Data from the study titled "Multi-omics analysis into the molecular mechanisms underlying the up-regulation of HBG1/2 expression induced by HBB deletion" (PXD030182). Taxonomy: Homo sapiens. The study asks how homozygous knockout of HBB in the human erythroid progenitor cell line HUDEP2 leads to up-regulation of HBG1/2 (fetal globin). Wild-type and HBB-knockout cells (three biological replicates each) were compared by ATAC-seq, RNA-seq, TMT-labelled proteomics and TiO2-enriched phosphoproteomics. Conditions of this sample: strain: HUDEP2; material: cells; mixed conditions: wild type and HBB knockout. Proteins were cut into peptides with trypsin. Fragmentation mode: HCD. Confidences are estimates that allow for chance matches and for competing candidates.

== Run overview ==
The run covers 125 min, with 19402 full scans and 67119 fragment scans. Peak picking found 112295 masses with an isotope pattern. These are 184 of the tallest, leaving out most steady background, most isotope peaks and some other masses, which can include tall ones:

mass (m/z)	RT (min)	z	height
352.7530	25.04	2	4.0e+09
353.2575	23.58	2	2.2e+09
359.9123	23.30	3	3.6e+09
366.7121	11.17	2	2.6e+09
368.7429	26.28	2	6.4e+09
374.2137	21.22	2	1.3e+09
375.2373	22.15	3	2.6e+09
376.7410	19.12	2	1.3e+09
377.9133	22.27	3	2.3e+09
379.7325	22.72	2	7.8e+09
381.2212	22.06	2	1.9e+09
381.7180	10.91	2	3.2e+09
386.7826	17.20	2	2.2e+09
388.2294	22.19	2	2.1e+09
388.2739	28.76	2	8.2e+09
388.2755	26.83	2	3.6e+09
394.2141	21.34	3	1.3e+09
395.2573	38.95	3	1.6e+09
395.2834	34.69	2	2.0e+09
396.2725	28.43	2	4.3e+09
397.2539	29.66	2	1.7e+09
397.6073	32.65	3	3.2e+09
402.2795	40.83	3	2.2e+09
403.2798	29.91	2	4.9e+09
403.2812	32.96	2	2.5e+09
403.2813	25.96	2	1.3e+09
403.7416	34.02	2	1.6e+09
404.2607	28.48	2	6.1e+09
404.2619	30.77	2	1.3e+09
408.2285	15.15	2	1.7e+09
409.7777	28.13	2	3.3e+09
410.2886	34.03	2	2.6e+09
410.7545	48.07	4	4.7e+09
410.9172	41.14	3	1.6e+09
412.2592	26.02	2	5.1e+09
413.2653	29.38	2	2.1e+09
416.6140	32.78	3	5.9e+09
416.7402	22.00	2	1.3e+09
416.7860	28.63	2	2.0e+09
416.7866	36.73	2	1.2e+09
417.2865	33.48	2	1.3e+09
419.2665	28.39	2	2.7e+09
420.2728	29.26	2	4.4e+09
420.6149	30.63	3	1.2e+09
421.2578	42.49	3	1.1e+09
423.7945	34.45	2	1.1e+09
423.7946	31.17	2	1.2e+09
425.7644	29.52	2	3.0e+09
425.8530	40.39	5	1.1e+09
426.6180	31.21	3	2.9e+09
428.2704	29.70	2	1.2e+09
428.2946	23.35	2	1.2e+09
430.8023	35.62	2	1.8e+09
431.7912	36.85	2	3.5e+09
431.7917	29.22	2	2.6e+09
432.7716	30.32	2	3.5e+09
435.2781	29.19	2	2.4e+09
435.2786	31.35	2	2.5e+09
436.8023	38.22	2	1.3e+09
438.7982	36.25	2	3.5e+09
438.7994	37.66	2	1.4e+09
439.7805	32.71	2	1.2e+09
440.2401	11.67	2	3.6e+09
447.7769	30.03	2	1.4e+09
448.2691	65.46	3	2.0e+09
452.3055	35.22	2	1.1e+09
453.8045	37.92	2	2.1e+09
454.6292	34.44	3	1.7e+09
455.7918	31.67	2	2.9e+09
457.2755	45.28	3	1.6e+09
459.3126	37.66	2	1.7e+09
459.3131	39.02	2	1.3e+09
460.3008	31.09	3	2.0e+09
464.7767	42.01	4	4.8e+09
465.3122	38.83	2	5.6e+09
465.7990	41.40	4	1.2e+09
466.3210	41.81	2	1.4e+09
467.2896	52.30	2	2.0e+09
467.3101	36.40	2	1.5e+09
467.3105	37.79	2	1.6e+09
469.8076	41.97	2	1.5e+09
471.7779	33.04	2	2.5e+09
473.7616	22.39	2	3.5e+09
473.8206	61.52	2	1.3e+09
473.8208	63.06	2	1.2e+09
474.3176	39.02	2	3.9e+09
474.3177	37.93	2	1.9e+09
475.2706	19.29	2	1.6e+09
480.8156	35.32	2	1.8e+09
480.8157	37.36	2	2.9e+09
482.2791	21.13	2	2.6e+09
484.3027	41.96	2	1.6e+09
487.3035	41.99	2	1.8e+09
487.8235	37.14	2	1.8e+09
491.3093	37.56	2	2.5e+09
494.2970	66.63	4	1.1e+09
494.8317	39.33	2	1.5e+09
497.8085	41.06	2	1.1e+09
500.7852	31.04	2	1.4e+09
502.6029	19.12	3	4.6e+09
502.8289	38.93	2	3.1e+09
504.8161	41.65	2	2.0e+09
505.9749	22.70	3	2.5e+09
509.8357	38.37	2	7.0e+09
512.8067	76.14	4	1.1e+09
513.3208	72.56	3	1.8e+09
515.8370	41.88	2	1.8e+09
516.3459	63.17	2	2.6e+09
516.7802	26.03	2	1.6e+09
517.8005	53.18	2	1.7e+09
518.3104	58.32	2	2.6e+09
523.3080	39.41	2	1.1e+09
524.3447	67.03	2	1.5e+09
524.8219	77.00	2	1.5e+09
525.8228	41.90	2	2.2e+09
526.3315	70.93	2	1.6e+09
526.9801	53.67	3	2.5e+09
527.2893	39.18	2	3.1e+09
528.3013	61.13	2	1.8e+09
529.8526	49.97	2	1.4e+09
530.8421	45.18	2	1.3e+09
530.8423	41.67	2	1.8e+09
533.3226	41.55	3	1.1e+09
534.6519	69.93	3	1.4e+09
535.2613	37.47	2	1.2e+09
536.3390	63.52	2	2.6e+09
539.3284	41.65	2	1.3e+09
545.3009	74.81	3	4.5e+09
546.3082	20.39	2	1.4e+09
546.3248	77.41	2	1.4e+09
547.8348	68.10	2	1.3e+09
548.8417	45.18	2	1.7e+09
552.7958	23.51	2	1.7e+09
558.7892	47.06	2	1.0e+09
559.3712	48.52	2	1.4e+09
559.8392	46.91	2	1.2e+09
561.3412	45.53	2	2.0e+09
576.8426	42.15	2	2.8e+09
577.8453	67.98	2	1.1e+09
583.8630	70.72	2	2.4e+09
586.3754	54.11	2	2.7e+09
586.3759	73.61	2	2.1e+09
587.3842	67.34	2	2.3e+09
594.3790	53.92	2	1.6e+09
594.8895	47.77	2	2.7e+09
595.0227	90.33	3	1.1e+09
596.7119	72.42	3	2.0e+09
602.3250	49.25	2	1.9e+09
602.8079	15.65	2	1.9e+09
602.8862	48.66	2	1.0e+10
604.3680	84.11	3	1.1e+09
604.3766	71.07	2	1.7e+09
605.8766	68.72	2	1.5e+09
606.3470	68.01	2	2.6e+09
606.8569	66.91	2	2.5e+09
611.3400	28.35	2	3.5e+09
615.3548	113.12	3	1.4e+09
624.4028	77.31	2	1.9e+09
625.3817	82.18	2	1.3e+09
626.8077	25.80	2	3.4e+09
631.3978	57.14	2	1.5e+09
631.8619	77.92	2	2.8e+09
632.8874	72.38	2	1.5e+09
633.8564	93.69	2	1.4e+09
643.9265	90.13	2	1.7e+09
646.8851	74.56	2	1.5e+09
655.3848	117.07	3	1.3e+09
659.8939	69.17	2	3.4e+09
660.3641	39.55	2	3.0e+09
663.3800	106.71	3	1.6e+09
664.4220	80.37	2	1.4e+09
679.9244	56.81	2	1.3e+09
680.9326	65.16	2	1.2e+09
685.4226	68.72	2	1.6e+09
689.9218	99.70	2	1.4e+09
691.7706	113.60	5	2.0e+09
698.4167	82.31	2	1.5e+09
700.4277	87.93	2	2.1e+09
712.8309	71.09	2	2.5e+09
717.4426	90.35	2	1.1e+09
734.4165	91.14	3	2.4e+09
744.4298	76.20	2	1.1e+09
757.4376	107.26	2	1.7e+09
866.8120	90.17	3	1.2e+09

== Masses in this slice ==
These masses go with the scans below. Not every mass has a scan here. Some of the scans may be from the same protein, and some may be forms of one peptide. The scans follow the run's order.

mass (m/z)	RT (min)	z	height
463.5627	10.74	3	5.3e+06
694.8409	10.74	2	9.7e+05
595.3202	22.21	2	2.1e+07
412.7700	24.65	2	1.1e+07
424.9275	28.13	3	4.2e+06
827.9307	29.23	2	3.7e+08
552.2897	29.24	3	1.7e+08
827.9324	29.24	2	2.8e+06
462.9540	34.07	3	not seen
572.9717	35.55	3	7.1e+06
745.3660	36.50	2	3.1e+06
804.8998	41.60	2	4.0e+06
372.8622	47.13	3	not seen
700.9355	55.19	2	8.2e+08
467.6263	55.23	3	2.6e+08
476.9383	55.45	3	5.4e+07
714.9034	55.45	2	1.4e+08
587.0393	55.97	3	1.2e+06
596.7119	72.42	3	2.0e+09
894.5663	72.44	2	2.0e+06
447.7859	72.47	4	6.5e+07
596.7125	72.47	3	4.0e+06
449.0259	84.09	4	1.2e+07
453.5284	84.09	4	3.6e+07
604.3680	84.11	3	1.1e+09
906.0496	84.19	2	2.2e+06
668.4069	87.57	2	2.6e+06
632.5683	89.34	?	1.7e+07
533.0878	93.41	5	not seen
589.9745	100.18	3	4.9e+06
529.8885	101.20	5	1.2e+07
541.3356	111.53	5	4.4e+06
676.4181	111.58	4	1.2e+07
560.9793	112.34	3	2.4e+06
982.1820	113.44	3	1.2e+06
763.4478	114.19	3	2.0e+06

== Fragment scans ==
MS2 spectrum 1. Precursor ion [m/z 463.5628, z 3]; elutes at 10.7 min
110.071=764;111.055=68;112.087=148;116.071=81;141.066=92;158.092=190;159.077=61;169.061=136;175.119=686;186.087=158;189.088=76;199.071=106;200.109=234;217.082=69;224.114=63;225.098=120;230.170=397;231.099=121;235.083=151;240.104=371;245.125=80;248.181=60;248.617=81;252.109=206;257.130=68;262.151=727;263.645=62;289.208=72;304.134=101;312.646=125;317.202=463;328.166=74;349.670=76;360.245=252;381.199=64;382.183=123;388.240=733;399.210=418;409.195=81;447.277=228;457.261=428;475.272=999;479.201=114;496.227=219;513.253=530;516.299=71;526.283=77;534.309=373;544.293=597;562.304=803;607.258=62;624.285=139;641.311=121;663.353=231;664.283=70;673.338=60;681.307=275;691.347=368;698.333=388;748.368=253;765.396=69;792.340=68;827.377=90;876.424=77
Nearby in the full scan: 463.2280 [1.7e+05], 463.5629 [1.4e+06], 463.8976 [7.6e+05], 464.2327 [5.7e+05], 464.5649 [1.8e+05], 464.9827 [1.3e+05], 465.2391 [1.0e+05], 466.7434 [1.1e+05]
Peak annotations:
- 175.119: y1
- 262.151: y2
- 399.210: y3
- 200.109: y3 2+
- 513.253: y4
- 257.130: y4 2+
- 641.311: y5
- 698.333: y6
- 349.670: y6 2+
- 827.377: y7
- 317.202: b1
- 388.240: b2
- 475.272: b3
- 562.304: b4
- 691.347: b5
- 748.368: b6
- 876.424: b7
- 158.092: y1-NH3
- 245.125: y2-NH3
- 381.199: y3-H2O
- 382.183: y3-NH3
- 496.227: y4-NH3
- 248.617: y4-NH3 2+
- 624.285: y5-NH3
- 312.646: y5-NH3 2+
- 681.307: y6-NH3
- 457.261: b3-H2O
- 544.293: b4-H2O
- 673.338: b5-H2O
- 289.208: a1
- 360.245: a2
- 447.277: a3
- 534.309: a4
- 663.353: a5
- 141.066: AS-H2O internal
- 159.077: AS internal
- 186.087: GQ internal
- 189.088: SE-CO internal
- 199.071: SE-H2O internal
- 217.082: SE internal
- 224.114: NH-CO internal
- 225.098: HS internal
- 252.109: NH internal
- 110.071: immonium H
- 112.087: immonium R-NH3
- 230.170: cleaved tag
Peptide: [TMT6plex]-SASSEGQNHSR, probability 99%
From: Gem-associated protein 5 (GEMIN5, Q8TEQ6)

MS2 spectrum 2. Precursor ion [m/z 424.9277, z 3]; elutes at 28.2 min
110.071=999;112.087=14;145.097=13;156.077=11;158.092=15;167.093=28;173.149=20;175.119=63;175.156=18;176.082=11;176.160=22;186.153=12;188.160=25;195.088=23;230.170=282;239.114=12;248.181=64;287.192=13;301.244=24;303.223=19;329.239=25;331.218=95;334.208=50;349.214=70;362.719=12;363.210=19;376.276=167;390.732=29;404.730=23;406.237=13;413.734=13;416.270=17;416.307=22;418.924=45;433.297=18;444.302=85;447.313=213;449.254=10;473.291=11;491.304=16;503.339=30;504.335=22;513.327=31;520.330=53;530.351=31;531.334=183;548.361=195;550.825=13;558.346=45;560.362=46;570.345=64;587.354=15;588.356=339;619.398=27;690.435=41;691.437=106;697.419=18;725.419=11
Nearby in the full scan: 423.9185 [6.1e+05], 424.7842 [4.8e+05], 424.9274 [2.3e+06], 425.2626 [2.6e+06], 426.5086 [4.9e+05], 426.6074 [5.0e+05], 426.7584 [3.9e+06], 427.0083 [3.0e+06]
Peak annotations:
- 376.276: y1
- 447.313: y2
- 548.361: y3
- 331.218: b1
- 444.302: b2
- 531.334: b3
- 588.356: b4
- 725.419: b5
- 363.210: b5 2+
- 413.734: b6 2+
- 449.254: b7 2+
- 530.351: y3-H2O
- 334.208: y4-H2O 2+
- 362.719: y5-H2O 2+
- 406.237: y6-H2O 2+
- 513.327: b3-H2O
- 570.345: b4-H2O
- 404.730: b6-H2O 2+
- 303.223: a1
- 416.307: a2
- 503.339: a3
- 560.362: a4
- 697.419: a5
- 418.924: prec-H2O 3+
- 167.093: GH-CO internal
- 195.088: GH internal
- 239.114: HT internal
- 110.071: immonium H
- 230.170: cleaved tag
Peptide: [TMT6plex]-TLSGHTAK[TMT6plex], probability 99%
From: Gem-associated protein 5 (GEMIN5, Q8TEQ6)

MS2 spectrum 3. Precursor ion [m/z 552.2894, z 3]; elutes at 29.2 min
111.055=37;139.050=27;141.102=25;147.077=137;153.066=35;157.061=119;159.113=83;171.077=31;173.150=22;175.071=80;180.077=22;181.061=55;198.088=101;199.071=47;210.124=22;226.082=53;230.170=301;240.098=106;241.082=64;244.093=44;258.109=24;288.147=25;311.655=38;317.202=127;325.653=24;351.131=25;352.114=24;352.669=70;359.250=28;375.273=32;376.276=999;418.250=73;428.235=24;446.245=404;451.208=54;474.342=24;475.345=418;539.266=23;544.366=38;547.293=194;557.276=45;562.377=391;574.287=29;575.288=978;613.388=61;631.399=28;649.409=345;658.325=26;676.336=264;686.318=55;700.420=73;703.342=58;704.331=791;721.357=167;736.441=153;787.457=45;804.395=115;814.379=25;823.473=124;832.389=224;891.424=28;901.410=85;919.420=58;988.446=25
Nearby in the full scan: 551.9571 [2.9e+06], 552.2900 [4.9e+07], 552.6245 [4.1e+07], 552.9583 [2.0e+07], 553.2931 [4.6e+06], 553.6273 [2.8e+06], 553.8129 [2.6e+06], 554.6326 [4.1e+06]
Peak annotations:
- 376.276: y1
- 475.345: y2
- 562.377: y3
- 649.409: y4
- 736.441: y5
- 823.473: y6
- 317.202: b1
- 446.245: b2
- 575.288: b3
- 704.331: b4
- 832.389: b5
- 919.420: b6
- 359.250: y1-NH3
- 544.366: y3-H2O
- 631.399: y4-H2O
- 428.235: b2-H2O
- 557.276: b3-H2O
- 686.318: b4-H2O
- 814.379: b5-H2O
- 901.410: b6-H2O
- 988.446: b7-H2O
- 418.250: a2
- 547.293: a3
- 676.336: a4
- 804.395: a5
- 891.424: a6
- 147.077: SS-CO internal
- 157.061: SS-H2O internal
- 175.071: SS internal
- 240.098: EQ-H2O internal
- 258.109: EQ internal
- 230.170: cleaved tag
Peptide: [TMT6plex]-SEEEQSSSSVK[TMT6plex], probability 99%
From: Heterogeneous nuclear ribonucleoproteins C1/C2 (HNRNPC, P07910)

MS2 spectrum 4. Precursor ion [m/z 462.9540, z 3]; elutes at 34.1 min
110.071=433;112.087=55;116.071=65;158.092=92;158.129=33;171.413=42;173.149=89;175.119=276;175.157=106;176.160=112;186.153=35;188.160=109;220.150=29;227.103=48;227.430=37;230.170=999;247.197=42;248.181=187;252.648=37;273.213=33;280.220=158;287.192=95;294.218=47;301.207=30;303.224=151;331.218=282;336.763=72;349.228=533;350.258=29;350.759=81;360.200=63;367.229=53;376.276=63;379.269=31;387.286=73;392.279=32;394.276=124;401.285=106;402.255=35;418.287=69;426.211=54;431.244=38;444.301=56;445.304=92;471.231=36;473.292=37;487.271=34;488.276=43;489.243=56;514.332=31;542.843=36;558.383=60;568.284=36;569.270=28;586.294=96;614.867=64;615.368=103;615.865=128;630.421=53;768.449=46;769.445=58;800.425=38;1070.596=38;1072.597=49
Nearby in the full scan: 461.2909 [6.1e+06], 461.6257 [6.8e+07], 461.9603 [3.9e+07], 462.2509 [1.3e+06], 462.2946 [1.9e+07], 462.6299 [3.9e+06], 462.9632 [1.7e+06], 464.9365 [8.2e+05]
Peak annotations:
- 175.119: y1
- 360.200: y3
- 489.243: y4
- 586.294: y5
- 800.425: y7
- 294.218: b1 2+
- 350.759: b2 2+
- 401.285: b3 2+
- 514.332: b5 2+
- 542.843: b6 2+
- 158.092: y1-NH3
- 471.231: y4-H2O
- 569.270: y5-NH3
- 392.279: b3-H2O 2+
- 112.087: immonium R-NH3
- 230.170: cleaved tag
Peptide: [TMT6plex]-K[TMT6plex]LTPQ[Deamidated]GQR, probability 99%
From: Small ribosomal subunit protein eS19 (RPS19, P39019)

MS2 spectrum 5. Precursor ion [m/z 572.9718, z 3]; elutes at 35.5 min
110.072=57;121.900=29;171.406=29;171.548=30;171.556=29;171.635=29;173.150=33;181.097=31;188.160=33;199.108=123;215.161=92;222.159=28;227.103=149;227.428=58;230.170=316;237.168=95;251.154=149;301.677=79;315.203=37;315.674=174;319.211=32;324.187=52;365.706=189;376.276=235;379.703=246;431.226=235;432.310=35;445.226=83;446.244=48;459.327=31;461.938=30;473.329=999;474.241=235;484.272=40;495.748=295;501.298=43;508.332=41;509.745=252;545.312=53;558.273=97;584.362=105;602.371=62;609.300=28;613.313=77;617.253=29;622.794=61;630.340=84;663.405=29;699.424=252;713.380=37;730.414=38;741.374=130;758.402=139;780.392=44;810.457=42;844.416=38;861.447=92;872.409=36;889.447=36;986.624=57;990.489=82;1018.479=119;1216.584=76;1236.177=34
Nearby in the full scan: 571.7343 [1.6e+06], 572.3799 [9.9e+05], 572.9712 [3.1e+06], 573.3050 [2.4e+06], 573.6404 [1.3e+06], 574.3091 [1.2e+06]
Peak annotations:
- 376.276: y1
- 473.329: y2
- 237.168: y2 2+
- 602.371: y3
- 699.424: y4
- 501.298: b2
- 251.154: b2 2+
- 630.340: b3
- 315.674: b3 2+
- 758.402: b4
- 379.703: b4 2+
- 889.447: b5
- 445.226: b5 2+
- 1018.479: b6
- 509.745: b6 2+
- 558.273: b7 2+
- 622.794: b8 2+
- 584.362: y3-H2O
- 810.457: y5-H2O
- 484.272: b2-NH3
- 613.313: b3-NH3
- 741.374: b4-NH3
- 872.409: b5-NH3
- 861.447: a5
- 990.489: a6
- 199.108: EP-CO internal
- 227.103: EP internal
- 230.170: cleaved tag
Peptide: [TMT6plex]-RDEQMEPEPK[TMT6plex], probability 99%
From: Pentatricopeptide repeat-containing protein 1, mitochondrial (PTCD1, O75127)

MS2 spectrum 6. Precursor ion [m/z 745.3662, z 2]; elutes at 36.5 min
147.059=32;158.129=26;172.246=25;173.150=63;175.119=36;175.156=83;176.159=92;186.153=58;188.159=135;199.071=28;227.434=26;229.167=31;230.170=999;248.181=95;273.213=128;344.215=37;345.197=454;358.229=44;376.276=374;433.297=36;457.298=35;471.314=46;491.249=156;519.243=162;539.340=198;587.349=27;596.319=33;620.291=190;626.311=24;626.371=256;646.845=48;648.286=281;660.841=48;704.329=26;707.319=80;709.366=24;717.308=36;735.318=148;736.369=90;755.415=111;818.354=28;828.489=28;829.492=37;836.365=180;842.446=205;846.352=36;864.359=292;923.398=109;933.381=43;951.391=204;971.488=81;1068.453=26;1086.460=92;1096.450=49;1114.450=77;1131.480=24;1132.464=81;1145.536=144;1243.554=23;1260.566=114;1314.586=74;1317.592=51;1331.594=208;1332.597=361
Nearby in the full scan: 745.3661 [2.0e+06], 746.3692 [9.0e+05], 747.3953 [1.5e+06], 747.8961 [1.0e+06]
Peak annotations:
- 376.276: y1
- 539.340: y2
- 626.371: y3
- 755.415: y4
- 842.446: y5
- 971.488: y6
- 1145.536: y7
- 345.197: b1
- 519.243: b2
- 648.286: b3
- 735.318: b4
- 864.359: b5
- 951.391: b6
- 1114.450: b7
- 717.308: b4-H2O
- 846.352: b5-H2O
- 933.381: b6-H2O
- 1096.450: b7-H2O
- 491.249: a2
- 620.291: a3
- 707.319: a4
- 836.365: a5
- 923.398: a6
- 1086.460: a7
- 230.170: cleaved tag
Peptide: [+229.1629]-DC[+71.0371]ESESYK[+229.1629], probability 90%
From: Isoform 8 of SUN domain-containing protein 1 (SUN1, O94901-9) (or a close relative)

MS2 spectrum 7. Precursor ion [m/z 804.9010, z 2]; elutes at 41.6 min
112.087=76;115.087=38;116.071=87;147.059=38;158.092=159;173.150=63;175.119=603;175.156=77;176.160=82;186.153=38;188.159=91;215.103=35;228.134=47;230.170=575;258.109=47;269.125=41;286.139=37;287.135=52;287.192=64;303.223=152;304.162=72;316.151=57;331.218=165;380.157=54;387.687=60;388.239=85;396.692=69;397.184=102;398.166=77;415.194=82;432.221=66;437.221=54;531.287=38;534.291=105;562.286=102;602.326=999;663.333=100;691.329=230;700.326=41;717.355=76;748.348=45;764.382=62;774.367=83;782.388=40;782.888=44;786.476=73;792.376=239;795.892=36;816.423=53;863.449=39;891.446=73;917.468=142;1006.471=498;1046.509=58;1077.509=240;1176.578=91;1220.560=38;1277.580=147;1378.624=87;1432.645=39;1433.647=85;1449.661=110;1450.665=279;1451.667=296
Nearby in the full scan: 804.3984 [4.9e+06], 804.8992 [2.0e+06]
Peak annotations:
- 175.119: y1
- 304.162: y2
- 432.221: y3
- 531.287: y4
- 602.326: y5
- 717.355: y6
- 816.423: y7
- 917.468: y8
- 1046.509: y9
- 1220.560: y10
- 1277.580: y11
- 331.218: b1
- 388.239: b2
- 562.286: b3
- 691.329: b4
- 792.376: b5
- 891.446: b6
- 1006.471: b7
- 1077.509: b8
- 1176.578: b9
- 158.092: y1-NH3
- 287.135: y2-NH3
- 415.194: y3-NH3
- 700.326: y6-NH3
- 774.367: b5-H2O
- 303.223: a1
- 534.291: a3
- 663.333: a4
- 764.382: a5
- 863.449: a6
- 795.892: prec-NH3 2+
- 215.103: VD internal
- 228.134: VQ internal
- 258.109: QE internal
- 286.139: VDA internal
- 316.151: TVD internal
- 112.087: immonium R-NH3
- 230.170: cleaved tag
Peptide: [+229.1629]-TGC[+71.0371]ETVDAVQER as its M+1 isotope, probability 90%
From: Isoform 8 of SUN domain-containing protein 1 (SUN1, O94901-9) (or a close relative)

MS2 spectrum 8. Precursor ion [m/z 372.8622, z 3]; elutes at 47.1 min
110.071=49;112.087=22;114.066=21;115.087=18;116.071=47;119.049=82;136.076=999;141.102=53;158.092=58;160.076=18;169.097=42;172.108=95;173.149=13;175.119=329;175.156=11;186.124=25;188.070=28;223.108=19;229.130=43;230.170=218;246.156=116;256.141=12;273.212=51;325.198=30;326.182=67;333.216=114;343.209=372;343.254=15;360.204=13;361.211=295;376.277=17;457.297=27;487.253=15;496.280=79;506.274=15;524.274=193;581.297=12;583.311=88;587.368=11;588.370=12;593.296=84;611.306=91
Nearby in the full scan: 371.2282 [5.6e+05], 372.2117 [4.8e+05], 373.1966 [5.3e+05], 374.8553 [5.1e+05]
Peak annotations:
- 175.119: y1
- 246.156: y2
- 343.209: y3
- 172.108: y3 2+
- 506.274: y4
- 361.211: b1
- 524.274: b2
- 611.306: b3
- 158.092: y1-NH3
- 229.130: y2-NH3
- 325.198: y3-H2O
- 326.182: y3-NH3
- 333.216: a1
- 496.280: a2
- 583.311: a3
- 141.102: PA-CO internal
- 169.097: PA internal
- 112.087: immonium R-NH3
- 136.076: immonium Y
- 230.170: cleaved tag
Peptide: [TMT6plex]-MYSYPAR, probability 99%
From: Heterogeneous nuclear ribonucleoproteins C1/C2 (HNRNPC, P07910)

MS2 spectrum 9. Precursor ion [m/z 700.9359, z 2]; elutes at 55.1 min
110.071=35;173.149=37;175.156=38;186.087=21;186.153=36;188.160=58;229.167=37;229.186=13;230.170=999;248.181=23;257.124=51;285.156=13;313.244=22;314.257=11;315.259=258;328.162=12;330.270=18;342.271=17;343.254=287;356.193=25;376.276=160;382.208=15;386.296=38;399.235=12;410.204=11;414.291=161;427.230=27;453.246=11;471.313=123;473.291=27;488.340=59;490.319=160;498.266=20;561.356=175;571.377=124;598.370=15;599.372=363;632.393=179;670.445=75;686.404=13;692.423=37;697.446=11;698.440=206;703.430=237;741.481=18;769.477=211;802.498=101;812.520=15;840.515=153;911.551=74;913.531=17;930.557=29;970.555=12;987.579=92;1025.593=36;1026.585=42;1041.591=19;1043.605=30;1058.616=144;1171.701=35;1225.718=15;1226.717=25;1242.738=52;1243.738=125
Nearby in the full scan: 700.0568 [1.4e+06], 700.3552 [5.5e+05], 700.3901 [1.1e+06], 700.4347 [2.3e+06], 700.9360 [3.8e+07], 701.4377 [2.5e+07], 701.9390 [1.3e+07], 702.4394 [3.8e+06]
Peak annotations:
- 376.276: y1
- 490.319: y2
- 561.356: y3
- 632.393: y4
- 703.430: y5
- 802.498: y6
- 930.557: y7
- 987.579: y8
- 1058.616: y9
- 343.254: b1
- 414.291: b2
- 471.313: b3
- 599.372: b4
- 698.440: b5
- 769.477: b6
- 840.515: b7
- 911.551: b8
- 1025.593: b9
- 473.291: y2-NH3
- 686.404: y5-NH3
- 913.531: y7-NH3
- 970.555: y8-NH3
- 1041.591: y9-NH3
- 315.259: a1
- 386.296: a2
- 571.377: a4
- 670.445: a5
- 741.481: a6
- 812.520: a7
- 692.423: prec-NH3 2+
- 186.087: GQ internal
- 257.124: AGQ internal
- 285.156: GQV internal
- 328.162: AAAN internal
- 356.193: AGQV internal
- 230.170: cleaved tag
Peptide: [TMT6plex]-IAGQVAAANK[TMT6plex], probability 99%
From: Small ribosomal subunit protein eS19 (RPS19, P39019)

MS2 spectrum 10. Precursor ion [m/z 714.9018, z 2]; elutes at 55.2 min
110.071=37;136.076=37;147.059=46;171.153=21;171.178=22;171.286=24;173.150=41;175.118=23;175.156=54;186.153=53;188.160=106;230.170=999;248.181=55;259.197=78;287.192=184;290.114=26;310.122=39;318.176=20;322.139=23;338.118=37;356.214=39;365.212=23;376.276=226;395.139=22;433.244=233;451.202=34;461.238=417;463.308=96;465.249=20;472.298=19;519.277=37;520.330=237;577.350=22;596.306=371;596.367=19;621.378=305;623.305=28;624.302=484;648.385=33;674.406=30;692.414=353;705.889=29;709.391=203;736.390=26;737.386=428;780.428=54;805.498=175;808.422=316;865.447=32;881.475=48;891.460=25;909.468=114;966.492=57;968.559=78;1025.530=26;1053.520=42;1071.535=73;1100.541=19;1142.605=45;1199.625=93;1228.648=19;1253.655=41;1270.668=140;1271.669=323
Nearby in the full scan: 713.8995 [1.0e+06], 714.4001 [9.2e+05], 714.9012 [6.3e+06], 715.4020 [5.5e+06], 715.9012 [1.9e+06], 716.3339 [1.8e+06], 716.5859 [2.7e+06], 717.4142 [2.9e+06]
Peak annotations:
- 376.276: y1
- 463.308: y2
- 520.330: y3
- 621.378: y4
- 692.414: y5
- 805.498: y6
- 968.559: y7
- 1142.605: y8
- 287.192: b1
- 461.238: b2
- 624.302: b3
- 737.386: b4
- 808.422: b5
- 909.468: b6
- 966.492: b7
- 1053.520: b8
- 674.406: y5-H2O
- 891.460: b6-H2O
- 259.197: a1
- 433.244: a2
- 596.306: a3
- 709.391: a4
- 780.428: a5
- 881.475: a6
- 1025.530: a8
- 705.889: prec-H2O 2+
- 310.122: C[+71.0371]Y-CO internal
- 338.118: C[+71.0371]Y internal
- 451.202: C[+71.0371]YL internal
- 136.076: immonium Y
- 230.170: cleaved tag
Peptide: [+229.1629]-GC[+71.0371]YLATGSK[+229.1629], probability 90%
From: Gem-associated protein 5 (GEMIN5, Q8TEQ6)

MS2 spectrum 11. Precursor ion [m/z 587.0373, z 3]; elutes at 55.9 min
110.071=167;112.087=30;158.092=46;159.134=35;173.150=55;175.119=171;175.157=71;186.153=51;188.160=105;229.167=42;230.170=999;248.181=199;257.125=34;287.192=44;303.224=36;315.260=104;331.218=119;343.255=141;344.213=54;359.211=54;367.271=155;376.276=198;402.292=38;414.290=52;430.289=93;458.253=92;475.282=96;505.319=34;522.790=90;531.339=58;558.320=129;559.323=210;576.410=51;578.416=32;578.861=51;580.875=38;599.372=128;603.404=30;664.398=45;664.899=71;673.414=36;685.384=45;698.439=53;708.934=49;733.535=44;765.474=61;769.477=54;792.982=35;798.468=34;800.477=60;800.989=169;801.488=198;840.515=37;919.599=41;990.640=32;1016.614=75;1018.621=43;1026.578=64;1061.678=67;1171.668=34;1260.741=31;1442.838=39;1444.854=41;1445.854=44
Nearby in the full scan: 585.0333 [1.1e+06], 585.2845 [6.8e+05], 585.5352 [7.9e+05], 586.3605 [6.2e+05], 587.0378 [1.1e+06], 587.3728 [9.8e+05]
Against scan 9, the neutral mass is about 358.23 Da heavier. The peaks in common include scan 9's b1, b2, b4, b5, b6, b7 and y1. Shifted by that mass: scan 9's y3 to 919.599 (y4 here), y4 to 990.640 (y5 here), y5 to 1061.678 (y6 here).
Peak annotations:
- 376.276: y1
- 733.535: y2
- 367.271: y2 2+
- 919.599: y4
- 990.640: y5
- 1061.678: y6
- 531.339: y6 2+
- 580.875: y7 2+
- 673.414: y9 2+
- 708.934: y10 2+
- 343.255: b1
- 414.290: b2
- 599.372: b4
- 698.439: b5
- 769.477: b6
- 840.515: b7
- 1026.578: b9
- 664.899: y9-NH3 2+
- 315.260: a1
- 257.125: AGQ internal
- 230.170: cleaved tag
Peptide: [TMT6plex]-IAGQVAAAN[Deamidated]K[TMT6plex]K[TMT6plex], probability 90%
From: Small ribosomal subunit protein eS19 (RPS19, P39019)

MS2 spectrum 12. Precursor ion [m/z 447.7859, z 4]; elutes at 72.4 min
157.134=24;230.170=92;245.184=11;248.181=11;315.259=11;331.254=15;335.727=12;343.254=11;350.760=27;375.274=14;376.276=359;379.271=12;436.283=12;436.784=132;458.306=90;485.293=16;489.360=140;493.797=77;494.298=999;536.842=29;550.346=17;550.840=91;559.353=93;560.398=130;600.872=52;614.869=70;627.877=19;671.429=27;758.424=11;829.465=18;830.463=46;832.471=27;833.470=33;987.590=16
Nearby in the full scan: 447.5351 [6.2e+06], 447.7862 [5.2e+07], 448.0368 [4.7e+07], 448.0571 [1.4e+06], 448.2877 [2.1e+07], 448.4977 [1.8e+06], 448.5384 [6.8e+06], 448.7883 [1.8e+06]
Peak annotations:
- 376.276: y1
- 489.360: y2
- 245.184: y2 2+
- 560.398: y3
- 343.254: b1
- 350.760: b2 2+
- 379.271: b3 2+
- 436.784: b4 2+
- 987.590: b5
- 494.298: b5 2+
- 550.840: b6 2+
- 614.869: b7 2+
- 671.429: y4-NH3
- 485.293: b5-H2O 2+
- 315.259: a1
- 230.170: cleaved tag
Peptide: [TMT6plex]-LK[TMT6plex]GDDLQAIK[TMT6plex], probability 99%
From: Heterogeneous nuclear ribonucleoproteins C1/C2 (HNRNPC, P07910) (or a close relative)

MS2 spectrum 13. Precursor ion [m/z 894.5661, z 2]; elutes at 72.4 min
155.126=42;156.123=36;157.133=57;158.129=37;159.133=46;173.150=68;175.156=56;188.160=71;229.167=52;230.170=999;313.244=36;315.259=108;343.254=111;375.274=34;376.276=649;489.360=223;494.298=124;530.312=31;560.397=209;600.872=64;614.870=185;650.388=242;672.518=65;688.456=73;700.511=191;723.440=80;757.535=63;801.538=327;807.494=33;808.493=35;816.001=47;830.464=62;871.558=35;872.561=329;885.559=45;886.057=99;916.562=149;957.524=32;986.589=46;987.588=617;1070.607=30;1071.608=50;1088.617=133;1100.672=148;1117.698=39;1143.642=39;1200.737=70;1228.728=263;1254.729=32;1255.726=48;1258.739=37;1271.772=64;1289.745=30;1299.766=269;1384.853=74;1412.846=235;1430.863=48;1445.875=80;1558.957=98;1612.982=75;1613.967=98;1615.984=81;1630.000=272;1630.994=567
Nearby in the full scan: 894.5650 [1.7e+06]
The same neutral mass as scan 12, at another charge and at about the same time. Shared peaks include scan 12's b1, b5, b5 2+, b7 2+, y1, y2 and y3.
Peak annotations:
- 376.276: y1
- 489.360: y2
- 560.397: y3
- 688.456: y4
- 801.538: y5
- 916.562: y6
- 1088.617: y8
- 1445.875: y9
- 723.440: y9 2+
- 343.254: b1
- 700.511: b2
- 757.535: b3
- 872.561: b4
- 987.588: b5
- 494.298: b5 2+
- 1100.672: b6
- 1228.728: b7
- 614.870: b7 2+
- 1299.766: b8
- 650.388: b8 2+
- 1412.846: b9
- 1070.607: y8-H2O
- 315.259: a1
- 672.518: a2
- 1200.737: a7
- 1271.772: a8
- 1384.853: a9
- 885.559: prec-H2O 2+
- 886.057: prec-NH3 2+
- 530.312: K[TMT6plex]GD internal
- 230.170: cleaved tag
Peptide: [TMT6plex]-LK[TMT6plex]GDDLQAIK[TMT6plex], probability 99%
From: Heterogeneous nuclear ribonucleoproteins C1/C2 (HNRNPC, P07910) (or a close relative)

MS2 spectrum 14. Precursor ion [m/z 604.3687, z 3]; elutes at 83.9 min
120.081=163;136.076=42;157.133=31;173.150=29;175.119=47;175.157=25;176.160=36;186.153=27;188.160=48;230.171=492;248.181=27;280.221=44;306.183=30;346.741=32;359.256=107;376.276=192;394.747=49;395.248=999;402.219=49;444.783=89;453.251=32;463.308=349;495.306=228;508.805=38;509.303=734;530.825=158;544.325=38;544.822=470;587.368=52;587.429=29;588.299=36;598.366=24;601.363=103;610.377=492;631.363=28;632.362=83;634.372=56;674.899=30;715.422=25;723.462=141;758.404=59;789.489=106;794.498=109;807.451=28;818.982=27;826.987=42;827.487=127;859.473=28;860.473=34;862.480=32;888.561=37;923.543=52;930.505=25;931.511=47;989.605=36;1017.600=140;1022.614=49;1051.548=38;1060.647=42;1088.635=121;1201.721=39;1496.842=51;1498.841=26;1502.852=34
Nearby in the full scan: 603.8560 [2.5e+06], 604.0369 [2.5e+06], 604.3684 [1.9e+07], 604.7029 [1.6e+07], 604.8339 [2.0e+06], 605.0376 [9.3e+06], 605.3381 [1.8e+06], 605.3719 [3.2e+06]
Peak annotations:
- 376.276: y1
- 463.308: y2
- 610.377: y3
- 723.462: y4
- 794.498: y5
- 923.543: y6
- 1022.614: y7
- 587.429: b1
- 789.489: b3
- 395.248: b3 2+
- 888.561: b4
- 444.783: b4 2+
- 1017.600: b5
- 509.303: b5 2+
- 1088.635: b6
- 544.822: b6 2+
- 1201.721: b7
- 601.363: b7 2+
- 674.899: b8 2+
- 989.605: a5
- 1060.647: a6
- 598.366: prec-H2O 3+
- 120.081: immonium F
- 230.171: cleaved tag
Peptide: [TMT6plex]-K[TMT6plex]SDVEAIFSK[TMT6plex], probability 99%
From: Heterogeneous nuclear ribonucleoproteins C1/C2 (HNRNPC, P07910) (or a close relative)

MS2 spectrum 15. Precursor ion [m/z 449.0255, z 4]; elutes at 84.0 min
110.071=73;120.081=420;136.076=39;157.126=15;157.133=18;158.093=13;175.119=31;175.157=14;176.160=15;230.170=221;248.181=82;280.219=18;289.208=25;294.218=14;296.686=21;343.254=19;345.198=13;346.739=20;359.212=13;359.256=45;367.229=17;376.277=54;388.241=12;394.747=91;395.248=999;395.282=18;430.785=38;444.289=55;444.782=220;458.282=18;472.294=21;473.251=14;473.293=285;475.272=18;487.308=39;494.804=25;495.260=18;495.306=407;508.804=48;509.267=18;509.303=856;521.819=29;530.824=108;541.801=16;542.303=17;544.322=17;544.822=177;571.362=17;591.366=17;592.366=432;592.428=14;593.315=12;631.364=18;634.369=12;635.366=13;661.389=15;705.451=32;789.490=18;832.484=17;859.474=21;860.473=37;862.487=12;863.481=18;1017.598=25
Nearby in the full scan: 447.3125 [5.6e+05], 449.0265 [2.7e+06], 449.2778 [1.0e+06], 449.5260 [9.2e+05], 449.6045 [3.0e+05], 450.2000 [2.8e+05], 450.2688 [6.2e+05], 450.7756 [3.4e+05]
Compared with scan 14, this peptide measures about 18.01 Da lighter. Shared peaks include scan 14's b3, b3 2+, b4 2+, b5, b5 2+, b6 2+ and y1. Shifted by that mass: scan 14's y3 to 592.366, y4 to 705.451.
Peak annotations:
- 376.277: y1
- 592.366: y3
- 296.686: y3 2+
- 705.451: y4
- 294.218: b1 2+
- 789.490: b3
- 395.248: b3 2+
- 444.782: b4 2+
- 1017.598: b5
- 509.303: b5 2+
- 544.822: b6 2+
- 120.081: immonium F
- 230.170: cleaved tag
Peptide: [TMT6plex]-K[TMT6plex]SDVEAIFS[Dehydrated]K[TMT6plex], probability 90%
From: Heterogeneous nuclear ribonucleoproteins C1/C2 (HNRNPC, P07910) (or a close relative)

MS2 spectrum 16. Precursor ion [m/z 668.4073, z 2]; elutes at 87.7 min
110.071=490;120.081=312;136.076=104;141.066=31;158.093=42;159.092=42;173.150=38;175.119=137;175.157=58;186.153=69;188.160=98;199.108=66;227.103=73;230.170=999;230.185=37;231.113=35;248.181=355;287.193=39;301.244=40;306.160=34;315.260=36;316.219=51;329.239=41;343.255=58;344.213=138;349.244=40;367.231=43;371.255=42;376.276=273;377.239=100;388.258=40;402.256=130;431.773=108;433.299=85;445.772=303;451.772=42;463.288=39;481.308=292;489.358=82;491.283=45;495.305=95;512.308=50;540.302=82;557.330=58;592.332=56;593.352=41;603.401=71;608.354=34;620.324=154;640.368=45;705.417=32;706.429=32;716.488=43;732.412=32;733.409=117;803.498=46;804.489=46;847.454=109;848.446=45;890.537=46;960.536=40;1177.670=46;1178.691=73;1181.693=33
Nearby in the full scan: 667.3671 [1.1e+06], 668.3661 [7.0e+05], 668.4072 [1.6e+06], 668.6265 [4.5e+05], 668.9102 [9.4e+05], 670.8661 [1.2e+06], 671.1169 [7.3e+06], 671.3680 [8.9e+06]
Peak annotations:
- 376.276: y1
- 489.358: y2
- 603.401: y3
- 716.488: y4
- 344.213: b1
- 491.283: b2
- 620.324: b3
- 733.409: b4
- 847.454: b5
- 960.536: b6
- 316.219: a1
- 463.288: a2
- 592.332: a3
- 705.417: a4
- 120.081: immonium F
- 230.170: cleaved tag
Peptide: [TMT6plex]-NFELNLK[TMT6plex], probability 98%
From: Pentatricopeptide repeat-containing protein 1, mitochondrial (PTCD1, O75127)

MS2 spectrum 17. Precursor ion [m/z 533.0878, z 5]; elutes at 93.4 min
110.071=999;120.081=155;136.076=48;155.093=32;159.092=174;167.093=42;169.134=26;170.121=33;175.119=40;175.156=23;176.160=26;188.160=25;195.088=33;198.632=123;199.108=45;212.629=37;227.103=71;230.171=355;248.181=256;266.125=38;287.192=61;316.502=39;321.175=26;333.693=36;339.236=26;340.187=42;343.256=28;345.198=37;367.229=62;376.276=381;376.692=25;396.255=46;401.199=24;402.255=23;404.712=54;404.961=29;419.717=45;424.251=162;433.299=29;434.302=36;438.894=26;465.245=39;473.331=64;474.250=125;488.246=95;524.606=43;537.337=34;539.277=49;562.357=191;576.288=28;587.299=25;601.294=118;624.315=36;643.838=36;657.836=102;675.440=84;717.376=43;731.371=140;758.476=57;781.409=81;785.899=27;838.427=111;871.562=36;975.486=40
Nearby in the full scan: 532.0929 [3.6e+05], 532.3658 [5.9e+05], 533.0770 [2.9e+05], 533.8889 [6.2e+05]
Peak annotations:
- 376.276: y1
- 562.357: y2
- 675.440: y3
- 287.192: b1
- 424.251: b2
- 212.629: b2 2+
- 537.337: b3
- 333.693: b4 2+
- 781.409: b5
- 838.427: b6
- 419.717: b6 2+
- 975.486: b7
- 488.246: b7 2+
- 601.294: b9 2+
- 401.199: b9 3+
- 657.836: b10 2+
- 438.894: b10 3+
- 731.371: b11 2+
- 576.288: b13 3+
- 758.476: y4-CH4SO
- 871.562: y5-CH4SO
- 396.255: a2
- 167.093: GH-CO internal
- 195.088: GH internal
- 199.108: PE-CO internal
- 227.103: PE internal
- 266.125: HQ internal
- 340.187: PEL internal
- 624.315: PELFH internal
- 110.071: immonium H
- 120.081: immonium F
- 159.092: immonium W
- 230.171: cleaved tag
Peptide: [TMT6plex]-GHLEN[Deamidated]GHPELFHQLM[Oxidation]LWK[TMT6plex], probability 98%
From: Gem-associated protein 5 (GEMIN5, Q8TEQ6)

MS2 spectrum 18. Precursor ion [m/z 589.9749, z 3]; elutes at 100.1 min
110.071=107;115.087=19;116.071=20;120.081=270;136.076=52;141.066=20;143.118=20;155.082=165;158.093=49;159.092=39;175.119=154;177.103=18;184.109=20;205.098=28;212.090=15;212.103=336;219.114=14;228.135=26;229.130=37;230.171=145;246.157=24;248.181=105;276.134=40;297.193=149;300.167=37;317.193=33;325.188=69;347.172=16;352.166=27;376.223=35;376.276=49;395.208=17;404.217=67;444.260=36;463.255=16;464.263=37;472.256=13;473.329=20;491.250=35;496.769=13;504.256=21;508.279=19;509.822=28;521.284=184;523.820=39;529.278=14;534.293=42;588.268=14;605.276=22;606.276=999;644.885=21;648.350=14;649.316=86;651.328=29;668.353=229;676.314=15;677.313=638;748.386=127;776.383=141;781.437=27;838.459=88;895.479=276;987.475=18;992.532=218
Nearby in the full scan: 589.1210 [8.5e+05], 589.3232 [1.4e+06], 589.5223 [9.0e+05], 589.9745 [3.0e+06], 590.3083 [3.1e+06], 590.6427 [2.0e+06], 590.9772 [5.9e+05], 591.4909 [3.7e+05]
Peak annotations:
- 175.119: y1
- 246.157: y2
- 317.193: y3
- 464.263: y4
- 521.284: y5
- 668.353: y6
- 781.437: y7
- 838.459: y8
- 895.479: y9
- 992.532: y10
- 496.769: y10 2+
- 404.217: b1
- 491.250: b2
- 606.276: b3
- 677.313: b4
- 776.383: b5
- 987.475: b8
- 158.093: y1-NH3
- 229.130: y2-NH3
- 300.167: y3-NH3
- 504.256: y5-NH3
- 651.328: y6-NH3
- 588.268: b3-H2O
- 376.223: a1
- 463.255: a2
- 649.316: a4
- 748.386: a5
- 155.082: PG internal
- 177.103: FG-CO internal
- 205.098: FG internal
- 212.103: PGG internal
- 219.114: FA internal
- 228.135: GGL internal
- 276.134: GFA internal
- 325.188: AVPG internal
- 347.172: GFAA internal
- 352.166: FGF internal
- 472.256: PGGLF internal
- 529.278: PGGLFG internal
- 120.081: immonium F
- 230.171: cleaved tag
Peptide: [+229.1629]-C[+71.0371]SDAVPGGLFGFAAR, probability 90%
From: Gem-associated protein 5 (GEMIN5, Q8TEQ6)

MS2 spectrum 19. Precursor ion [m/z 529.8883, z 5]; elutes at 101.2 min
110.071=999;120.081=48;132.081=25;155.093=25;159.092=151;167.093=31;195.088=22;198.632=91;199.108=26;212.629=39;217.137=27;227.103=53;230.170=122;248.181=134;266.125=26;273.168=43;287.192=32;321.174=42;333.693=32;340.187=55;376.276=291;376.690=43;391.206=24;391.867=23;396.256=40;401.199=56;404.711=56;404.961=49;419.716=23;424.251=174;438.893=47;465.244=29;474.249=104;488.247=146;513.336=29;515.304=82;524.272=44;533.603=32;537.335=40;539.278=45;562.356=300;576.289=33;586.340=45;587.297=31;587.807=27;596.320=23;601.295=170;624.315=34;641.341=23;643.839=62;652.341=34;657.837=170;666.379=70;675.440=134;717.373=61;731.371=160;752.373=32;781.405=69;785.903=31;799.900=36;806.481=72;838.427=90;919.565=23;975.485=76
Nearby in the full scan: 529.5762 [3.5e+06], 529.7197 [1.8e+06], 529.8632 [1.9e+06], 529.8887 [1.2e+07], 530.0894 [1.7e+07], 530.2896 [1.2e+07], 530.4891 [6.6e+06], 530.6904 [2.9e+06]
Compared with scan 17, the neutral mass is about 16.00 Da lighter. Shared peaks include that scan's b9 3+, b10 2+, b10 3+, b11 2+, b13 3+, y1, y2 and y3.
Peak annotations:
- 376.276: y1
- 562.356: y2
- 675.440: y3
- 806.481: y4
- 919.565: y5
- 287.192: b1
- 424.251: b2
- 212.629: b2 2+
- 537.335: b3
- 666.379: b4
- 333.693: b4 2+
- 781.405: b5
- 391.206: b5 2+
- 838.427: b6
- 419.716: b6 2+
- 975.485: b7
- 488.247: b7 2+
- 601.295: b9 2+
- 401.199: b9 3+
- 657.837: b10 2+
- 438.893: b10 3+
- 731.371: b11 2+
- 799.900: b12 2+
- 533.603: b12 3+
- 576.289: b13 3+
- 273.168: y2-NH3 2+
- 396.256: a2
- 167.093: GH-CO internal
- 195.088: GH internal
- 199.108: PE-CO internal
- 227.103: PE internal
- 266.125: HQ internal
- 340.187: PEL internal
- 624.315: PELFH internal
- 752.373: PELFHQ internal
- 110.071: immonium H
- 120.081: immonium F
- 159.092: immonium W
- 230.170: cleaved tag
Peptide: [TMT6plex]-GHLEN[Deamidated]GHPELFHQLMLWK[TMT6plex], probability 99%
From: Gem-associated protein 5 (GEMIN5, Q8TEQ6)

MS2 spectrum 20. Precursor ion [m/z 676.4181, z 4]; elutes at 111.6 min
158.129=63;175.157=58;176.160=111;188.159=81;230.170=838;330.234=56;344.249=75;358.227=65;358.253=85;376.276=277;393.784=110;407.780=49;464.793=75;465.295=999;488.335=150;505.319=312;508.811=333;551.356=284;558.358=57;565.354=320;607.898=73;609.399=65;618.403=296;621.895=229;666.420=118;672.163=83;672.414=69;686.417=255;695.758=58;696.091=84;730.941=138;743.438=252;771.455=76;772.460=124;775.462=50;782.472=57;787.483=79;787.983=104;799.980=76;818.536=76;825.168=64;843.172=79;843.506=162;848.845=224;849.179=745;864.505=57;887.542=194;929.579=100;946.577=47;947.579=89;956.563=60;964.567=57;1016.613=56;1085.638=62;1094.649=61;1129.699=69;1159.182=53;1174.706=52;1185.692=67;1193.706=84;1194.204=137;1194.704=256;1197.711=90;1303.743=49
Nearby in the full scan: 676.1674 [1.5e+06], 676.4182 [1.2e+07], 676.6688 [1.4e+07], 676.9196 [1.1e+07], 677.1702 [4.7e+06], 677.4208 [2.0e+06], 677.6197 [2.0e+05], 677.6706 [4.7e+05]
Peak annotations:
- 376.276: y1
- 505.319: y2
- 618.403: y3
- 488.335: y4 2+
- 609.399: y6 2+
- 666.420: y7 2+
- 730.941: y8 2+
- 787.483: y9 2+
- 887.542: y11 2+
- 358.227: b1
- 407.780: b3 2+
- 929.579: b4
- 465.295: b4 2+
- 1016.613: b5
- 508.811: b5 2+
- 1129.699: b6
- 565.354: b6 2+
- 621.895: b7 2+
- 686.417: b8 2+
- 743.438: b9 2+
- 799.980: b10 2+
- 864.505: b11 2+
- 695.758: b12 3+
- 330.234: a1
- 672.163: prec-NH3 4+
- 230.170: cleaved tag
- 672.414: prec-NH3 4+ M+1
- 696.091: b12 3+ M+1
- 787.983: y9 2+ M+1
Peptide: [TMT6plex]-QK[TMT6plex]VDSLLENLEK[TMT6plex]IEK[TMT6plex], probability 99%
From: Heterogeneous nuclear ribonucleoproteins C1/C2 (HNRNPC, P07910) (or a close relative)

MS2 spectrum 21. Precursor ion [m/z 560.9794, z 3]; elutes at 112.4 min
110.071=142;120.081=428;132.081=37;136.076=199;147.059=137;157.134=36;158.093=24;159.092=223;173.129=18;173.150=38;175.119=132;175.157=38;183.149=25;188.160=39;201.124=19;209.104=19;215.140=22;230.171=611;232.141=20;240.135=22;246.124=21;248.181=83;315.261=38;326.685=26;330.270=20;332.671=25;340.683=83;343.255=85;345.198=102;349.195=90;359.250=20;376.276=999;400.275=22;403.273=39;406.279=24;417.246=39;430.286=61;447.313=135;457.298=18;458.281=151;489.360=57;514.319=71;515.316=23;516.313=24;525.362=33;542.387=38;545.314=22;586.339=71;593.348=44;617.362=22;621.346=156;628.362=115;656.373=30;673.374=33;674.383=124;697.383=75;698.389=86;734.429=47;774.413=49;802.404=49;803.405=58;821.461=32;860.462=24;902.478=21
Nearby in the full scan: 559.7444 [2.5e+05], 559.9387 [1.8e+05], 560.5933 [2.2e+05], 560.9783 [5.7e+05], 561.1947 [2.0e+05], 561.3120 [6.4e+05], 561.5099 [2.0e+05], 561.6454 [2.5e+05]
Peak annotations:
- 175.119: y1
- 417.246: y3
- 516.313: y4
- 617.362: y5
- 674.383: y6
- 860.462: y7
- 345.198: b1
- 458.281: b2
- 621.346: b3
- 734.429: b4
- 821.461: b5
- 158.093: y1-NH3
- 656.373: y6-H2O
- 430.286: a2
- 593.348: a3
- 136.076: immonium Y
- 159.092: immonium W
- 230.171: cleaved tag
Peptide: [TMT6plex]-DLYLSWGTVLER, probability 99%
From: Gem-associated protein 5 (GEMIN5, Q8TEQ6)

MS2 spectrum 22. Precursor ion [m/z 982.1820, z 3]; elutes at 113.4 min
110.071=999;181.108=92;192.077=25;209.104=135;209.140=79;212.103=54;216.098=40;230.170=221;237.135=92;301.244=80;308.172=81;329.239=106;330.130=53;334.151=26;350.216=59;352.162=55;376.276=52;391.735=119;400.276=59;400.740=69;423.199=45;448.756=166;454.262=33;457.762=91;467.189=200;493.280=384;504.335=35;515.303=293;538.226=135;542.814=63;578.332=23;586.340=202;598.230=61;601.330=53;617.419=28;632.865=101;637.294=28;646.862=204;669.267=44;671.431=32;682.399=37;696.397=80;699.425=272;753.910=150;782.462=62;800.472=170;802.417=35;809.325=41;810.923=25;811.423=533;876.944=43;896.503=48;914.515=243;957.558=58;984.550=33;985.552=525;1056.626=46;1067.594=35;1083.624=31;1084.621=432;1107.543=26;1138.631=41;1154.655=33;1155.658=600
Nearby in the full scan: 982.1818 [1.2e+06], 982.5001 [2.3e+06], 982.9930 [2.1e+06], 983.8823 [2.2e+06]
Peak annotations: none made
Peptide: unidentified

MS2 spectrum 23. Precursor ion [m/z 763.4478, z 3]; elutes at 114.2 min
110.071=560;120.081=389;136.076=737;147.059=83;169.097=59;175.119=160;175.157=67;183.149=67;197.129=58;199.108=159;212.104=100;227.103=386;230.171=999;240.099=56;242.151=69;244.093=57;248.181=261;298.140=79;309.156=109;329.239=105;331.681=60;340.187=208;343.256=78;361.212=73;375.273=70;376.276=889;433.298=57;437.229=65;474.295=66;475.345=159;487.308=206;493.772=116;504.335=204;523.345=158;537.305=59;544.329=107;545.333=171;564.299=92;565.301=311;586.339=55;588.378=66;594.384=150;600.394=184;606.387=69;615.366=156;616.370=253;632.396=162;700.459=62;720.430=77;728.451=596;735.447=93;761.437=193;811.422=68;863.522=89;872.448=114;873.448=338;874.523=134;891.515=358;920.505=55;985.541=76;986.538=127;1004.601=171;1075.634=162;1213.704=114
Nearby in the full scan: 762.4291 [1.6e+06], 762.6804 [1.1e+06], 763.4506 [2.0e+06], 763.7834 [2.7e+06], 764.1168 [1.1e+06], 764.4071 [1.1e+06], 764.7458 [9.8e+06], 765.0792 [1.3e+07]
Peak annotations:
- 376.276: y1
- 504.335: y2
- 632.396: y3
- 761.437: y4
- 874.523: y5
- 1213.704: y8
- 329.239: b1
- 487.308: b3
- 600.394: b4
- 728.451: b5
- 891.515: b6
- 1004.601: b7
- 1075.634: b8
- 615.366: y3-NH3
- 700.459: a5
- 863.522: a6
- 298.140: APE internal
- 340.187: PEL internal
- 136.076: immonium Y
- 230.171: cleaved tag
Peptide: [TMT6plex]-VGTLQYLAPELLEQQK[TMT6plex], probability 99%
From: Inhibitor of nuclear factor kappa-B kinase subunit beta (IKBKB, O14920)

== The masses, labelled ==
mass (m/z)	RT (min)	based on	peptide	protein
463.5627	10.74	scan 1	[TMT6plex]-SASSEGQNHSR	GEMIN5
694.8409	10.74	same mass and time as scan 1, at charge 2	[TMT6plex]-SASSEGQNHSR	GEMIN5
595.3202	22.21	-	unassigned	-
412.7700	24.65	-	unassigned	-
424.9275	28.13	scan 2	[TMT6plex]-TLSGHTAK[TMT6plex]	GEMIN5
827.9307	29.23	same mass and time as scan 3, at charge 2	[TMT6plex]-SEEEQSSSSVK[TMT6plex]	HNRNPC
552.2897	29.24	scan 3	[TMT6plex]-SEEEQSSSSVK[TMT6plex]	HNRNPC
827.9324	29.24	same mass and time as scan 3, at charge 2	[TMT6plex]-SEEEQSSSSVK[TMT6plex]	HNRNPC
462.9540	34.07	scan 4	[TMT6plex]-K[TMT6plex]LTPQ[Deamidated]GQR	RPS19
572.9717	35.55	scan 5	[TMT6plex]-RDEQMEPEPK[TMT6plex]	PTCD1
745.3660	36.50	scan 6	[+229.1629]-DC[+71.0371]ESESYK[+229.1629]	SUN1 (or a close relative)
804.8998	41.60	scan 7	[+229.1629]-TGC[+71.0371]ETVDAVQER as its M+1 isotope	SUN1 (or a close relative)
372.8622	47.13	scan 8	[TMT6plex]-MYSYPAR	HNRNPC
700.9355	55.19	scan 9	[TMT6plex]-IAGQVAAANK[TMT6plex]	RPS19
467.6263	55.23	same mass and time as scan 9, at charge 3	[TMT6plex]-IAGQVAAANK[TMT6plex]	RPS19
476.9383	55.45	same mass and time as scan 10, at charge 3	[+229.1629]-GC[+71.0371]YLATGSK[+229.1629]	GEMIN5
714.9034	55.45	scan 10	[+229.1629]-GC[+71.0371]YLATGSK[+229.1629]	GEMIN5
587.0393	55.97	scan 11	[TMT6plex]-IAGQVAAAN[Deamidated]K[TMT6plex]K[TMT6plex]	RPS19
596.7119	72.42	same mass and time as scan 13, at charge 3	[TMT6plex]-LK[TMT6plex]GDDLQAIK[TMT6plex]	HNRNPC (or a close relative)
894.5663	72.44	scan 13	[TMT6plex]-LK[TMT6plex]GDDLQAIK[TMT6plex]	HNRNPC (or a close relative)
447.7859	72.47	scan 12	[TMT6plex]-LK[TMT6plex]GDDLQAIK[TMT6plex]	HNRNPC (or a close relative)
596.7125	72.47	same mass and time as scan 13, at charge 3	[TMT6plex]-LK[TMT6plex]GDDLQAIK[TMT6plex]	HNRNPC (or a close relative)
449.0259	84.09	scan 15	[TMT6plex]-K[TMT6plex]SDVEAIFS[Dehydrated]K[TMT6plex]	HNRNPC (or a close relative)
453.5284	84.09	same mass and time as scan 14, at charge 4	[TMT6plex]-K[TMT6plex]SDVEAIFSK[TMT6plex]	HNRNPC (or a close relative)
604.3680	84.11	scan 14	[TMT6plex]-K[TMT6plex]SDVEAIFSK[TMT6plex]	HNRNPC (or a close relative)
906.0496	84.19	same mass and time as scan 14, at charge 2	[TMT6plex]-K[TMT6plex]SDVEAIFSK[TMT6plex]	HNRNPC (or a close relative)
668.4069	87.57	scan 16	[TMT6plex]-NFELNLK[TMT6plex]	PTCD1
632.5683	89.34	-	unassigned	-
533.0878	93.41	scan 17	[TMT6plex]-GHLEN[Deamidated]GHPELFHQLM[Oxidation]LWK[TMT6plex]	GEMIN5
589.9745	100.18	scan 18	[+229.1629]-C[+71.0371]SDAVPGGLFGFAAR	GEMIN5
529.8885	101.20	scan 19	[TMT6plex]-GHLEN[Deamidated]GHPELFHQLMLWK[TMT6plex]	GEMIN5
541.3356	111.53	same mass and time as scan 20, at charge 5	[TMT6plex]-QK[TMT6plex]VDSLLENLEK[TMT6plex]IEK[TMT6plex]	HNRNPC (or a close relative)
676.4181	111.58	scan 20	[TMT6plex]-QK[TMT6plex]VDSLLENLEK[TMT6plex]IEK[TMT6plex]	HNRNPC (or a close relative)
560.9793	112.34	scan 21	[TMT6plex]-DLYLSWGTVLER	GEMIN5
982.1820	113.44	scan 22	unassigned	-
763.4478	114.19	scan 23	[TMT6plex]-VGTLQYLAPELLEQQK[TMT6plex]	IKBKB

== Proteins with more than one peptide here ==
- Scans 1, 2, 10, 17, 18, 19 and 21: 6 peptides of Gem-associated protein 5 (GEMIN5, Q8TEQ6). These scans cover residues 19-33, 239-247, 325-335, 634-641, 912-929 and 1024-1035 of its 1508 residues.
- Scans 3, 8, 12, 13, 14, 15 and 20: 5 peptides of Heterogeneous nuclear ribonucleoproteins C1/C2 (HNRNPC, P07910). These scans cover residues 30-39, 136-142, 188-197, 205-219 and 233-243 of its 306 residues. 3 of the peptides could also come from a close relative.
- Scans 4, 9 and 11: 3 peptides of Small ribosomal subunit protein eS19 (RPS19, P39019). These scans cover residues 122-129 and 134-144 of its 145 residues.
- Scans 5 and 16: 2 peptides of Pentatricopeptide repeat-containing protein 1, mitochondrial (PTCD1, O75127). These scans cover residues 118-127 and 242-248 of its 700 residues.
- Scans 6 and 7: 2 peptides of Isoform 8 of SUN domain-containing protein 1 (SUN1, O94901-9). These scans cover residues 271-278 and 628-639 of its 916 residues. Each could also come from a close relative.